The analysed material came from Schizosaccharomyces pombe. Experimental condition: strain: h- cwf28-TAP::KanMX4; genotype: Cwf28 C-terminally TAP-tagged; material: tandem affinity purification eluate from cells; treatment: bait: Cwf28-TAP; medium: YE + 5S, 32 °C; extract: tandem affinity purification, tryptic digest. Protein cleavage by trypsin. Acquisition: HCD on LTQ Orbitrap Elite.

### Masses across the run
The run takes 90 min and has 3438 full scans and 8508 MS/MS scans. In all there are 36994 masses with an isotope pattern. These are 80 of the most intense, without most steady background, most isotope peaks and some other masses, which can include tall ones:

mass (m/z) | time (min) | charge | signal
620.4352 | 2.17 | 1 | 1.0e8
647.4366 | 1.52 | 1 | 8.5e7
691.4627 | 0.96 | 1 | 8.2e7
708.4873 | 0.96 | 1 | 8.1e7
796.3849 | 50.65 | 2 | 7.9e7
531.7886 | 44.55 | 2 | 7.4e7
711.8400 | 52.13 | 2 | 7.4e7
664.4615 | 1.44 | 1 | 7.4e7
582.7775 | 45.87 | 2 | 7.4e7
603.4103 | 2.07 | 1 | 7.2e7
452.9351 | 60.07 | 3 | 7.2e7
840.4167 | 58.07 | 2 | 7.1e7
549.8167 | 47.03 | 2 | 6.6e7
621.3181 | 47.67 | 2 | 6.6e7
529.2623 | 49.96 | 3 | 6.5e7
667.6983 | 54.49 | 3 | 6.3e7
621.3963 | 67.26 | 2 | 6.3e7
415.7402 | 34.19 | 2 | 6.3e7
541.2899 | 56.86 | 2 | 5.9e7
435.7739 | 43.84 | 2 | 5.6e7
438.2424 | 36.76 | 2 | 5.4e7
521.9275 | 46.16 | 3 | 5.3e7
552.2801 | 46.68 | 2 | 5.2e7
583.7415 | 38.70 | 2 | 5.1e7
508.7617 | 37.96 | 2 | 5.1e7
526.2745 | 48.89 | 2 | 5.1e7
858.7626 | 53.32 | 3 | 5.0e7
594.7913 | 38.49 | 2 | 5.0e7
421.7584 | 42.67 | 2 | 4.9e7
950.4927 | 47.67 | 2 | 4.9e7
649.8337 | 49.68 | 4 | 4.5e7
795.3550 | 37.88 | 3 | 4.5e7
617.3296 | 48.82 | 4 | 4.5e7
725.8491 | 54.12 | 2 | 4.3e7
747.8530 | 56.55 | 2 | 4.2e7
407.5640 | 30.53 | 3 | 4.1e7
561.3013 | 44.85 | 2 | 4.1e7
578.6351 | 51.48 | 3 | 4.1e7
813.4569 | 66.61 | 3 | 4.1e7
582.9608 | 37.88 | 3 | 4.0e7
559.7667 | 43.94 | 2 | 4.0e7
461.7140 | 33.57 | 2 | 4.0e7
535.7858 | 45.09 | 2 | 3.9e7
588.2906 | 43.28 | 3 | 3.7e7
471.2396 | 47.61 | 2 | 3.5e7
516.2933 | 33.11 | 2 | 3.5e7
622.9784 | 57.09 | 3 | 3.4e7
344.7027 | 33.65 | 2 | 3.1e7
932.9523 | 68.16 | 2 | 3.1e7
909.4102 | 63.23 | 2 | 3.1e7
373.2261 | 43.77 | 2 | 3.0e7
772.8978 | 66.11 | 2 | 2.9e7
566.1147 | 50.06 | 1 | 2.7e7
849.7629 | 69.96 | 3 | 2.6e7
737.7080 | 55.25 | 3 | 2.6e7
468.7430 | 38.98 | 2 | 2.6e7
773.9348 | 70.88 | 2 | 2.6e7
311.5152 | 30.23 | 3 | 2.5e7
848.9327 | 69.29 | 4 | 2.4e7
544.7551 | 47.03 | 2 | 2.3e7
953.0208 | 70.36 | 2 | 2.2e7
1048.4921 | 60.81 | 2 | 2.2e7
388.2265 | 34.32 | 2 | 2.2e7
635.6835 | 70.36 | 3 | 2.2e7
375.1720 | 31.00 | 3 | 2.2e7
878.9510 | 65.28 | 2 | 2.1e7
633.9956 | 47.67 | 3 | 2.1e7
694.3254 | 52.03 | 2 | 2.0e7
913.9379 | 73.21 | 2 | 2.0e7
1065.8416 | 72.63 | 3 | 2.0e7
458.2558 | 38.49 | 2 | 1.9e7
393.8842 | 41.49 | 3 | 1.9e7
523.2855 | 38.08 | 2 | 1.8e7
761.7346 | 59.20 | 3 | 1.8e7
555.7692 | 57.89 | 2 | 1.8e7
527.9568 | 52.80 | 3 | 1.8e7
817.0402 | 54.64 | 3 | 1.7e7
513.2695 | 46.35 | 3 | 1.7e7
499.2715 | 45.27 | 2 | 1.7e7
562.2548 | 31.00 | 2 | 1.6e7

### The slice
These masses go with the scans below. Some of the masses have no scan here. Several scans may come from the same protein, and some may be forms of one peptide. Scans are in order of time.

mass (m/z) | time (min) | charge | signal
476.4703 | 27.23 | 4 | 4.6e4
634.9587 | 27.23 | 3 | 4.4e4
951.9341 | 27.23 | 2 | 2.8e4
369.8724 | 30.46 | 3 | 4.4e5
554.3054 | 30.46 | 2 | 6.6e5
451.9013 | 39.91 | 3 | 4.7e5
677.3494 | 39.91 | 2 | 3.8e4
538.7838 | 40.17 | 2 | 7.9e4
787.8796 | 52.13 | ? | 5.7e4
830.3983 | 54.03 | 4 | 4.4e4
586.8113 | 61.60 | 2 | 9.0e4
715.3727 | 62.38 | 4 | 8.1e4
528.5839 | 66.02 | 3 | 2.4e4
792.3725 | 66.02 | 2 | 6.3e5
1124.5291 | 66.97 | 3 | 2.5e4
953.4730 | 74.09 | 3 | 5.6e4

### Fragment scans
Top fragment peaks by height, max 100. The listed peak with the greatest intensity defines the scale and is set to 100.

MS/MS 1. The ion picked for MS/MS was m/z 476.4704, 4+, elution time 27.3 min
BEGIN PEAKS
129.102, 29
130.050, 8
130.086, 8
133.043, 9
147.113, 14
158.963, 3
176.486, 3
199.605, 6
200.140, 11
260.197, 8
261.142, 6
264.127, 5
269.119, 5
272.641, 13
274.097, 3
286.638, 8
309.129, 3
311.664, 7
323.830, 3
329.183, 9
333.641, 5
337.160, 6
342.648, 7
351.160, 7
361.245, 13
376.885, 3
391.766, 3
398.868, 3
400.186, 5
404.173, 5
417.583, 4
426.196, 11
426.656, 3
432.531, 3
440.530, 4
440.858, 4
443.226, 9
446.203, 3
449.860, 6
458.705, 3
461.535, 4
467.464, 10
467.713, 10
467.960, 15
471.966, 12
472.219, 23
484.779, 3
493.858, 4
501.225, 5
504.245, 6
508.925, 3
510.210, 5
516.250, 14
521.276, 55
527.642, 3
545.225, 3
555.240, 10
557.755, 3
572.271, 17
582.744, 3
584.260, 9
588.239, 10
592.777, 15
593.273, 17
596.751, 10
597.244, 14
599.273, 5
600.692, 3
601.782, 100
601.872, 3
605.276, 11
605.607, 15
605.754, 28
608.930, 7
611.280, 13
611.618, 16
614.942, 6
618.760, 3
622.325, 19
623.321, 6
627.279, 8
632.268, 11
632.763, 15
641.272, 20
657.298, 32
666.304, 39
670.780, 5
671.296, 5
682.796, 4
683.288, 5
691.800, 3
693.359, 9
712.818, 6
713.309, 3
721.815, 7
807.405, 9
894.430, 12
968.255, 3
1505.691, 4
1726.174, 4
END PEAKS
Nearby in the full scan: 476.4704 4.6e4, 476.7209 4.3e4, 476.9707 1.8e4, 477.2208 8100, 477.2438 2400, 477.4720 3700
Labelled peaks: 129.10 (y1-H2O), 130.09 (y1-NH3), 133.04 (immonium C(cam)), 147.11 (y1), 200.14 (b2), 260.20 (y2), 261.14 (y4++), 286.64 (b5++), 309.13 (int GNH), 311.66 (y5++), 329.18 (b3), 342.65 (b6-NH3++), 351.16 (b6++), 361.25 (y3), 404.17 (b11+++), 426.20 (b4-NH3), 443.23 (b4), 461.54 (b13+++), 471.97 (p-H2O++++), 472.22 (p-NH3++++), 504.25 (y4-NH3), 516.25 (y9++), 521.28 (y4), 555.24 (b5-NH3), 572.27 (b5), 592.78 (y11-H2O++), 593.27 (y11-NH3++), 596.75 (b11-H2O++), 597.24 (b11-NH3++), 601.78 (y11++), 605.75 (b11++), 611.28 (y16+++), 611.62 (y16+++ isotope), 622.33 (y5), 632.27 (b12-H2O++), 632.76 (b12-NH3++), 641.27 (b12++), 657.30 (y12-H2O++), 666.30 (y12++), 682.80 (b13-H2O++), 691.80 (b13++), 693.36 (y6), 721.82 (y13-H2O++), 807.41 (y7), 894.43 (y8)
Match: AKENEEGNHSNATC(cam)TIK (prob. 0.99)
From: Uncharacterized protein C736.07c (SPCC736.07c, O74953)

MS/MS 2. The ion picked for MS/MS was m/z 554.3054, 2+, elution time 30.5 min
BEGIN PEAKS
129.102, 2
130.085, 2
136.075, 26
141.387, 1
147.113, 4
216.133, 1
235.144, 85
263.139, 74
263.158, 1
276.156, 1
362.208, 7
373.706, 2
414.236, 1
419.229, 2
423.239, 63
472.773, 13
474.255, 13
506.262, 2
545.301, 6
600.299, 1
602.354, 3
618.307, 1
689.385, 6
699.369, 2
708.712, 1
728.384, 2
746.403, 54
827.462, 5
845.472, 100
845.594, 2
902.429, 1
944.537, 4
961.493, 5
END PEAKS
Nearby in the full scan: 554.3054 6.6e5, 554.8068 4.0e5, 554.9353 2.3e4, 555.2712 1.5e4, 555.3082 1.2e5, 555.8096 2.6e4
Labelled peaks: 129.10 (y1-H2O), 130.09 (y1-NH3), 136.08 (immonium Y), 147.11 (y1), 216.13 (int SK), 235.14 (a2), 263.14 (b2), 276.16 (y2), 362.21 (b3), 373.71 (y7++), 414.24 (y8-H2O++), 419.23 (b4), 423.24 (y8++), 472.77 (y9++), 474.26 (y4), 506.26 (b5), 545.30 (p-H2O++), 602.35 (y5), 689.39 (y6), 746.40 (y7), 827.46 (y8-H2O), 845.47 (y8), 944.54 (y9), 961.49 (b9)
Match: YVVGSKPTEK (prob. 0.99)
From: Pre-mRNA-splicing factor cwf12 (cwf12, O74370)

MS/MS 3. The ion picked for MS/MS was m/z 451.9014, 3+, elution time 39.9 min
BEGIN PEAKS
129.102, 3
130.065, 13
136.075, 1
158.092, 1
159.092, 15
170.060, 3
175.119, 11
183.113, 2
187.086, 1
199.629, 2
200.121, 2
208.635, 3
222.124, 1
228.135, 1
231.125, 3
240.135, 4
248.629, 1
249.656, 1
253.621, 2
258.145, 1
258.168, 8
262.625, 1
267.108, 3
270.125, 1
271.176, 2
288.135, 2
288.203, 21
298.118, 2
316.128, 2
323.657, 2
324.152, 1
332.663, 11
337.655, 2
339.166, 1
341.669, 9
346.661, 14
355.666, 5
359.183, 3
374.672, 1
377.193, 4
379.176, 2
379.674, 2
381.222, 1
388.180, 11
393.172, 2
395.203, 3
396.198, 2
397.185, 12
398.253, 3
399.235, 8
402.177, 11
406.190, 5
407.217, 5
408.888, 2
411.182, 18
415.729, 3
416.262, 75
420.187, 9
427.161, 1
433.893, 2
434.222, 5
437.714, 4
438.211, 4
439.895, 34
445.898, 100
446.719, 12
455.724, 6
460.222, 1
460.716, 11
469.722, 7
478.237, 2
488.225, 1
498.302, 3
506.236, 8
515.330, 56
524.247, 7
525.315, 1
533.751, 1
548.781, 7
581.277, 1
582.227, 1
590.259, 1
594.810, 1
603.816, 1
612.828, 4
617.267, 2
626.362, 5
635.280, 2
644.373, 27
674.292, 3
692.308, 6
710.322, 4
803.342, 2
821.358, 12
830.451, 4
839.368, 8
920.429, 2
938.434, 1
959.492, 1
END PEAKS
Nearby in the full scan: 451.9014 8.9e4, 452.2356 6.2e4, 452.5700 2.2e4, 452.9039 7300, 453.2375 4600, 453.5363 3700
Labelled peaks: 158.09 (y1-NH3), 159.09 (immonium W), 175.12 (y1), 200.12 (y3-NH3++), 208.64 (y3++), 228.14 (int VQ), 240.14 (b2-H2O), 249.66 (y4-NH3++), 253.62 (b4-H2O++), 258.15 (b2), 258.17 (y4++), 262.63 (b4++), 267.11 (int HE), 271.18 (y2-NH3), 288.14 (int EW-CO), 288.20 (y2), 298.12 (int EW-H2O), 316.13 (int EW), 346.66 (b5-H2O++), 355.67 (b5++), 377.19 (b3-H2O), 395.20 (b3), 398.25 (y3-H2O), 399.24 (y3-NH3), 407.22 (y6-NH3++), 408.89 (y9+++), 411.18 (b6-H2O++), 415.73 (y6++), 416.26 (y3), 420.19 (b6++), 445.90 (p-H2O+++), 460.72 (b7-H2O++), 469.72 (b7++), 498.30 (y4-NH3), 506.24 (b4-H2O), 515.33 (y4), 524.25 (b4), 533.75 (b8++), 548.78 (y8++), 582.23 (int HEWE), 603.82 (y9-H2O++), 612.83 (y9++), 626.36 (y5-H2O), 644.37 (y5), 692.31 (b5-H2O), 710.32 (b5), 821.36 (b6-H2O), 830.45 (y6), 839.37 (b6), 920.43 (b7-H2O), 938.43 (b7), 959.49 (y7)
Match: EKHEWEVQIR (prob. 0.99)
From: Pre-mRNA-splicing factor cwf12 (cwf12, O74370)

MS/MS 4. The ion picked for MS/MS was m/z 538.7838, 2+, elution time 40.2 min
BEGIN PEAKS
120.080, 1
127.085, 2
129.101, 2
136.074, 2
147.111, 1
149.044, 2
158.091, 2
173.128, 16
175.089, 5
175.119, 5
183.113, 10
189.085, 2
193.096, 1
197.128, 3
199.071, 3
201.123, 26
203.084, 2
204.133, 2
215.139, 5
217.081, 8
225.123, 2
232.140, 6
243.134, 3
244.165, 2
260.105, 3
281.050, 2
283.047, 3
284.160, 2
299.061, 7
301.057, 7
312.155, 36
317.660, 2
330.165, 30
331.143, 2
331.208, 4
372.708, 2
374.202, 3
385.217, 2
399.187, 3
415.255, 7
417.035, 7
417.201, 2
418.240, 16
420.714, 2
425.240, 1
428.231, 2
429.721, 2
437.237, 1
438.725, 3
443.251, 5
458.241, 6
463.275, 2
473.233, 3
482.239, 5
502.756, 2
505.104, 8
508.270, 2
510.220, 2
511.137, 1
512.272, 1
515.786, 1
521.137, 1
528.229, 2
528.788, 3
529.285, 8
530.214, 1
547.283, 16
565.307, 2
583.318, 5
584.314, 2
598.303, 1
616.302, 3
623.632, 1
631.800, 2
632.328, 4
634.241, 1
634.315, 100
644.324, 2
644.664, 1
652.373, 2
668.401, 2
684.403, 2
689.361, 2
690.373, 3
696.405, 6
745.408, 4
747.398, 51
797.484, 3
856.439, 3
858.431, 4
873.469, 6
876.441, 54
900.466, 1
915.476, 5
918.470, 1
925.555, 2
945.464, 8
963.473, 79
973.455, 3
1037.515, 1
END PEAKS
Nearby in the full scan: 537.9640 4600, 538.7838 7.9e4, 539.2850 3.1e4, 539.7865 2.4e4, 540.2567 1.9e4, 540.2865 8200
Labelled peaks: 158.09 (y1-NH3), 173.13 (a2), 175.12 (y1), 183.11 (b2-H2O), 189.09 (int SE-CO), 199.07 (int SE-H2O), 201.12 (b2), 215.14 (int EI-CO), 217.08 (int SE), 225.12 (int EI-H2O), 232.14 (y2), 243.13 (int EI), 312.16 (b3-H2O), 317.66 (y6++), 330.17 (b3), 331.21 (y3), 374.20 (y7++), 415.26 (a4), 417.20 (int SEIS), 418.24 (y4), 425.24 (b4-H2O), 429.72 (y8-H2O++), 438.73 (y8++), 443.25 (b4), 473.23 (y9-H2O++), 482.24 (y9++), 512.27 (b5-H2O), 547.28 (y5), 616.30 (y6-H2O), 634.32 (y6), 747.40 (y7), 858.43 (y8-H2O), 876.44 (y8), 945.46 (y9-H2O), 963.47 (y9)
Match: ISEISESVGR (prob. 0.99)
From: Uncharacterized protein C736.07c (SPCC736.07c, O74953)
Another precursor seems to contribute: LRDPTLPEKIDEGK/3 at m/z 537.63, with 147.11 (y1), 204.13 (y2), 385.22 (b3), 583.32 (b5), 696.41 (b6), 915.48 (y8)

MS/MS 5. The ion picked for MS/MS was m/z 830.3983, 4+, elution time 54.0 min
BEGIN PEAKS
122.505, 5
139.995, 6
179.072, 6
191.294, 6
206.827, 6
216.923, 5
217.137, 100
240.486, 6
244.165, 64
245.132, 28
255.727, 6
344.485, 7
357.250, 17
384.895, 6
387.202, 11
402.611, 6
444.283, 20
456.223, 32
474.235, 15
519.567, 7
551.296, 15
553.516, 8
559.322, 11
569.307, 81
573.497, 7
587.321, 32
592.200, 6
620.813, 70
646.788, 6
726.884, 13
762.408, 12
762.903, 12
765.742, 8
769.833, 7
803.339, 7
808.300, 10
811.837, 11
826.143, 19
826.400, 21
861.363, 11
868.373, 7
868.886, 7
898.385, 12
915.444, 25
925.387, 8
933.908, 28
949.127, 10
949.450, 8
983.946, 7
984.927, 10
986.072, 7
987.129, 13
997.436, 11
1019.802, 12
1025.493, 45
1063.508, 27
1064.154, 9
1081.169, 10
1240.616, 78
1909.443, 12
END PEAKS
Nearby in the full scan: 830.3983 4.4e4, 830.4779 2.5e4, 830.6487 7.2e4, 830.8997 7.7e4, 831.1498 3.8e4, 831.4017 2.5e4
Labelled peaks: 217.14 (a2), 244.17 (y2), 245.13 (b2), 551.30 (y15+++), 620.81 (y11++), 726.88 (y13++), 762.41 (y14++), 762.90 (y14++ isotope), 769.83 (b13++), 826.14 (p-NH3++++), 826.40 (p-NH3++++ isotope), 898.39 (b15++), 915.44 (y8), 925.39 (b16-NH3++), 933.91 (b16++), 949.13 (y25+++), 987.13 (y26+++), 1025.49 (y27+++), 1240.62 (y11)
Match: MIDNTGEYIKDEEEQAVIPLDENGNEKPK (prob. 0.90)
From: Uncharacterized protein C736.07c (SPCC736.07c, O74953)

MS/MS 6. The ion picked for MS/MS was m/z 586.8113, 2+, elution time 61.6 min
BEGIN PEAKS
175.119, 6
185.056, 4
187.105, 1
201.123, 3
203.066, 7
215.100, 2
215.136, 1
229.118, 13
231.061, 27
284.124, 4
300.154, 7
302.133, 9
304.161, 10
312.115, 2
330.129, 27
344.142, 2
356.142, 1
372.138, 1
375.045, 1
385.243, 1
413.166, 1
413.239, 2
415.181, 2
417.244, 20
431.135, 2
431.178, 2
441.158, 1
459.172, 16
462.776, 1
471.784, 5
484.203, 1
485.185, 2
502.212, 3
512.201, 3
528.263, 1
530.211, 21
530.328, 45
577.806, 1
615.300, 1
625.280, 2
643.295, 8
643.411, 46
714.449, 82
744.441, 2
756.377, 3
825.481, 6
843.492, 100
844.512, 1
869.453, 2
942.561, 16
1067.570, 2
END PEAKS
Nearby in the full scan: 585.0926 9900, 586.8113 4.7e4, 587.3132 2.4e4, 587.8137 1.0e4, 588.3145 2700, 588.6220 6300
Labelled peaks: 175.12 (y1), 201.12 (int VE-CO), 203.07 (a2), 215.10 (int DV), 229.12 (int VE), 231.06 (b2), 300.15 (int VEA), 302.13 (a3), 304.16 (y2), 312.12 (b3-H2O), 330.13 (b3), 344.14 (int DVE), 413.24 (int VEAI), 415.18 (int DVEA), 417.24 (y3), 431.18 (a4), 441.16 (b4-H2O), 459.17 (b4), 462.78 (y8-H2O++), 471.78 (y8++), 502.21 (a5), 512.20 (b5-H2O), 530.21 (b5), 530.33 (y4), 577.81 (p-H2O++), 615.30 (a6), 625.28 (b6-H2O), 643.30 (b6), 643.41 (y5), 714.45 (y6), 756.38 (b7), 825.48 (y7-H2O), 843.49 (y7), 869.45 (b8), 942.56 (y8)
Match: DDVEAILLER (prob. 0.99)
From: Pre-mRNA-splicing factor cwf12 (cwf12, O74370)

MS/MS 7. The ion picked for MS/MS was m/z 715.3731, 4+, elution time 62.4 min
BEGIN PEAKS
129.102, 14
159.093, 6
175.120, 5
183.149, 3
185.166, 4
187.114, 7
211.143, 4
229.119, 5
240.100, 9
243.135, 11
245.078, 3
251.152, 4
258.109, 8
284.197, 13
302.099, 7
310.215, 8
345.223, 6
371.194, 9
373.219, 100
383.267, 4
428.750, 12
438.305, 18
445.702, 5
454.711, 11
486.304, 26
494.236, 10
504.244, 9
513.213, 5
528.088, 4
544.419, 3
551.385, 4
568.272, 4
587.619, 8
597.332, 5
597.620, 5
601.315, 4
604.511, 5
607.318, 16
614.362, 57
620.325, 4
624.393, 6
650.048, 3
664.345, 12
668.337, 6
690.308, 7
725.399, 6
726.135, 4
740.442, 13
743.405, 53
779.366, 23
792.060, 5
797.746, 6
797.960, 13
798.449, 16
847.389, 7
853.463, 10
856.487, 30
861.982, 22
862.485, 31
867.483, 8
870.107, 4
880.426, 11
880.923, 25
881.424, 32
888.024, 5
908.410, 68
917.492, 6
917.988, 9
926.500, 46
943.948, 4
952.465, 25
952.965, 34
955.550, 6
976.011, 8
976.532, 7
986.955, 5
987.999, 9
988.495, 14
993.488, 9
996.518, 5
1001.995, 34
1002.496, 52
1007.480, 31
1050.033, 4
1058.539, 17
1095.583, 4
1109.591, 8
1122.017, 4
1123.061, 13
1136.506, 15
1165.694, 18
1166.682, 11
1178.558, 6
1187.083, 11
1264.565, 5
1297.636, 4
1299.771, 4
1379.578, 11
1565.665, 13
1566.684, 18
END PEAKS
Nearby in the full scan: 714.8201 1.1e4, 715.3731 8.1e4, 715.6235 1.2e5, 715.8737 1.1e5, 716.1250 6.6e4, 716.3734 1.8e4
Labelled peaks: 159.09 (immonium W), 175.12 (y1), 183.15 (int PL-CO), 187.11 (y3++), 211.14 (int PL), 229.12 (int EV), 240.10 (int EQ-H2O), 243.14 (int LE), 245.08 (int DE), 251.15 (b2), 258.11 (int EQ), 302.10 (int GDE), 310.22 (int PLV), 371.19 (int IEQ), 373.22 (y3), 428.75 (y7++), 438.31 (int KPLV), 445.70 (b8-H2O++), 454.71 (b8++), 486.30 (y4), 494.24 (b4), 504.24 (b9++), 597.33 (y5-NH3), 597.62 (b15+++), 607.32 (b5), 614.36 (y5), 664.35 (b6), 668.34 (b17+++), 690.31 (b12++), 725.40 (y6-H2O), 740.44 (y12++), 743.41 (y6), 779.37 (b7), 797.96 (y13++), 847.39 (b14++), 853.46 (y14-NH3++), 856.49 (y7), 861.98 (y14++), 862.49 (y14++ isotope), 870.11 (y22+++), 908.41 (b8), 917.49 (y15-H2O++), 917.99 (y15-NH3++), 926.50 (y15++), 943.95 (b16-NH3++), 952.47 (b16++), 952.97 (b16++ isotope), 955.55 (y8), 993.49 (b17-NH3++), 1002.00 (b17++), 1002.50 (b17++ isotope), 1007.48 (b9), 1050.03 (b18-NH3++), 1058.54 (b18++), 1123.06 (b19++), 1136.51 (b10), 1165.69 (y10), 1178.56 (b20-NH3++), 1187.08 (b20++), 1264.57 (b11), 1565.67 (b13)
Match: HLENLGDEVEQDWKPLVIEQIPTR (prob. 0.99)
From: Pre-mRNA-splicing factor cwf12 (cwf12, O74370)

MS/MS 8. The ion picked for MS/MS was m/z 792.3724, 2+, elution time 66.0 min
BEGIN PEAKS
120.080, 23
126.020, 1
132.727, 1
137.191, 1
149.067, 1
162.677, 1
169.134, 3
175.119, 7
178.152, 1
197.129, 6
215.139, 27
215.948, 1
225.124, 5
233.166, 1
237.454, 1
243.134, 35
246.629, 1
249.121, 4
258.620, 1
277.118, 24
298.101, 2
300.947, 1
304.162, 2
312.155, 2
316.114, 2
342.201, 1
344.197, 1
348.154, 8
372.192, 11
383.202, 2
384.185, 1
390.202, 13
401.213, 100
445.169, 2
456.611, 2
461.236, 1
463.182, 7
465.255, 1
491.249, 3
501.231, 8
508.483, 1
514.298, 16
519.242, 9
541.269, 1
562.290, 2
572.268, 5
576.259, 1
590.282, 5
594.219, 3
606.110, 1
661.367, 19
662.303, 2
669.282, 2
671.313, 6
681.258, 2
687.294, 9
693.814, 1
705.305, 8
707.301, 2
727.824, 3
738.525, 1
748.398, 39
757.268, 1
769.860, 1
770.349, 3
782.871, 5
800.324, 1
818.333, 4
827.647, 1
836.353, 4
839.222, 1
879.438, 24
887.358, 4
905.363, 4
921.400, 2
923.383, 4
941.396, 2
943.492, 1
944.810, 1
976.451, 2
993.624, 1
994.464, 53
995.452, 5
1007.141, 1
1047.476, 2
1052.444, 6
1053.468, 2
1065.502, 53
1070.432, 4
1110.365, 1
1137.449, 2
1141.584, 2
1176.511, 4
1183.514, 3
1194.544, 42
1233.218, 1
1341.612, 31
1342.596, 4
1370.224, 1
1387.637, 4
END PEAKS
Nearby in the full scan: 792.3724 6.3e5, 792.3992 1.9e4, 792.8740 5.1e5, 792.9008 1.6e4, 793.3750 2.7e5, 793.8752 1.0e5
Labelled peaks: 120.08 (immonium F), 175.12 (y1), 215.14 (a2), 225.12 (b2-H2O), 243.13 (b2), 249.12 (int FE-CO), 277.12 (int FE), 298.10 (int EAD-H2O), 304.16 (y2), 316.11 (int EAD), 348.15 (int FEA), 372.19 (b3-H2O), 383.20 (y3-H2O), 384.19 (y3-NH3), 390.20 (b3), 401.21 (y3), 461.24 (int LFEA), 463.18 (int FEAD), 491.25 (a4), 501.23 (b4-H2O), 514.30 (y4), 519.24 (b4), 562.29 (a5), 572.27 (b5-H2O), 590.28 (b5), 661.37 (y5), 662.30 (y11-H2O++), 671.31 (y11++), 687.29 (b6-H2O), 705.31 (b6), 748.40 (y6), 818.33 (b7-H2O), 836.35 (b7), 879.44 (y7), 905.36 (b8-H2O), 923.38 (b8), 976.45 (y8-H2O), 994.46 (y8), 1052.44 (b9-H2O), 1065.50 (y9), 1194.54 (y10), 1341.61 (y11)
Match: ELFEADMSFIPER (prob. 0.99)
From: Pre-mRNA-splicing factor cwf12 (cwf12, O74370)

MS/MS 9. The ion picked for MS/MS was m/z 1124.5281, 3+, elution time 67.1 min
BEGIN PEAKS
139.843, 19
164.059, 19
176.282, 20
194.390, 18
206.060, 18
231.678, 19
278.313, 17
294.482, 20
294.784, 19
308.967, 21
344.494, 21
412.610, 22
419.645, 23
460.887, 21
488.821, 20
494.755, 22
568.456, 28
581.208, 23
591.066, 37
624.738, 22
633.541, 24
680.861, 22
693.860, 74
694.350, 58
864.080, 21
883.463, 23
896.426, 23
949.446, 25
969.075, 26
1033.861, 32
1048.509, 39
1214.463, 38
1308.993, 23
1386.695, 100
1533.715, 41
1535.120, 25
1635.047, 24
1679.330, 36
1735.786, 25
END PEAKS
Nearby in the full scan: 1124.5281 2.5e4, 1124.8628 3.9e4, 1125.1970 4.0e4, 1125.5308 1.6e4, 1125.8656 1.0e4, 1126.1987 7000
Labelled peaks: 693.86 (y12++), 694.35 (b7), 949.45 (y8), 1048.51 (y9), 1386.70 (y12)
Match: TGATTYVNGNDESLNVSDFPQIVEQEELSSK (prob. 0.60); or something else (prob. 0.40)
From: Uncharacterized protein C736.07c (SPCC736.07c, O74953), if the peptide is right

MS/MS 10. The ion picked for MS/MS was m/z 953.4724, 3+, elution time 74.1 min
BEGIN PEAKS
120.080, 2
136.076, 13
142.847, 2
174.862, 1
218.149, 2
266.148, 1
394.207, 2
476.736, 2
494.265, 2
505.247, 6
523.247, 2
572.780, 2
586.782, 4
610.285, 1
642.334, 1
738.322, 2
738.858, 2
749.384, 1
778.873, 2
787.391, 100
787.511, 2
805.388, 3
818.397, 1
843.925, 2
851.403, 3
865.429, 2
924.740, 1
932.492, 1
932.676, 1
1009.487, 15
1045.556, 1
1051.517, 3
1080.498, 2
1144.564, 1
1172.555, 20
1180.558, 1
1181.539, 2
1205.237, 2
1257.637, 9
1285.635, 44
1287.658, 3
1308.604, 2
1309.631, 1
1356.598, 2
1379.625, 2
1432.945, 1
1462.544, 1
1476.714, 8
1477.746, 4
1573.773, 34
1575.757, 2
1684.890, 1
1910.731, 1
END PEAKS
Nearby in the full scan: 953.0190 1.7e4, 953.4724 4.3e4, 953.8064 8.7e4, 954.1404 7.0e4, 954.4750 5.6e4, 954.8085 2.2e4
Labelled peaks: 120.08 (immonium F), 136.08 (immonium Y), 218.15 (y2), 266.15 (int PPA), 394.21 (int PPAQ), 476.74 (b7++), 494.27 (y4), 505.25 (b8++), 523.25 (int PPAQE), 586.78 (b9++), 610.29 (int PPAQES), 642.33 (b5), 738.32 (y6), 738.86 (y13++), 778.87 (y14-NH3++), 787.39 (y14++), 805.39 (b6), 843.93 (y15++), 851.40 (y7), 1009.49 (b8), 1051.52 (y9), 1172.56 (b9), 1180.56 (y10), 1257.64 (a10), 1285.64 (b10), 1476.71 (y13), 1573.77 (y14)
Match: RLDAWYFGYIPPAQESLLEDFEAK (prob. 0.99)
From: Pre-mRNA-splicing factor cwf12 (cwf12, O74370)

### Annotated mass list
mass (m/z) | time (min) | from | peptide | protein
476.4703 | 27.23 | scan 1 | AKENEEGNHSNATC(cam)TIK | SPCC736.07c
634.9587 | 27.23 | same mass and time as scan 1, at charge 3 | AKENEEGNHSNATC(cam)TIK | SPCC736.07c
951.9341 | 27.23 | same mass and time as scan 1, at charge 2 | AKENEEGNHSNATC(cam)TIK | SPCC736.07c
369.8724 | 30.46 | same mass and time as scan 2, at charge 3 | YVVGSKPTEK | cwf12
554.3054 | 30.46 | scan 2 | YVVGSKPTEK | cwf12
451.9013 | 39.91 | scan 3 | EKHEWEVQIR | cwf12
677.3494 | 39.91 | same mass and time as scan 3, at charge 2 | EKHEWEVQIR | cwf12
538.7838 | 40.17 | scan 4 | ISEISESVGR | SPCC736.07c
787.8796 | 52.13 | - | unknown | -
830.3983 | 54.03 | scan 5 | MIDNTGEYIKDEEEQAVIPLDENGNEKPK | SPCC736.07c
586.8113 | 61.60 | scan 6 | DDVEAILLER | cwf12
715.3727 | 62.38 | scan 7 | HLENLGDEVEQDWKPLVIEQIPTR | cwf12
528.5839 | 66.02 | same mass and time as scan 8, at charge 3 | ELFEADMSFIPER | cwf12
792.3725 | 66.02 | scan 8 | ELFEADMSFIPER | cwf12
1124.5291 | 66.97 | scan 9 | TGATTYVNGNDESLNVSDFPQIVEQEELSSK (uncertain) | SPCC736.07c, if the peptide is right
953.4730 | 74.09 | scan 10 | RLDAWYFGYIPPAQESLLEDFEAK | cwf12

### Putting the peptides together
- Scans 1, 4 and 5: 3 peptides of Uncharacterized protein C736.07c (SPCC736.07c, O74953). These scans cover residues 19-28, 540-556 and 653-681 of its 699 residues. Scan 9 may belong here too.
- Scans 2, 3, 6, 7, 8 and 10: 6 peptides of Pre-mRNA-splicing factor cwf12 (cwf12, O74370). These scans cover residues 6-15, 70-79, 121-133, 143-166 and 174-207 of its 217 residues.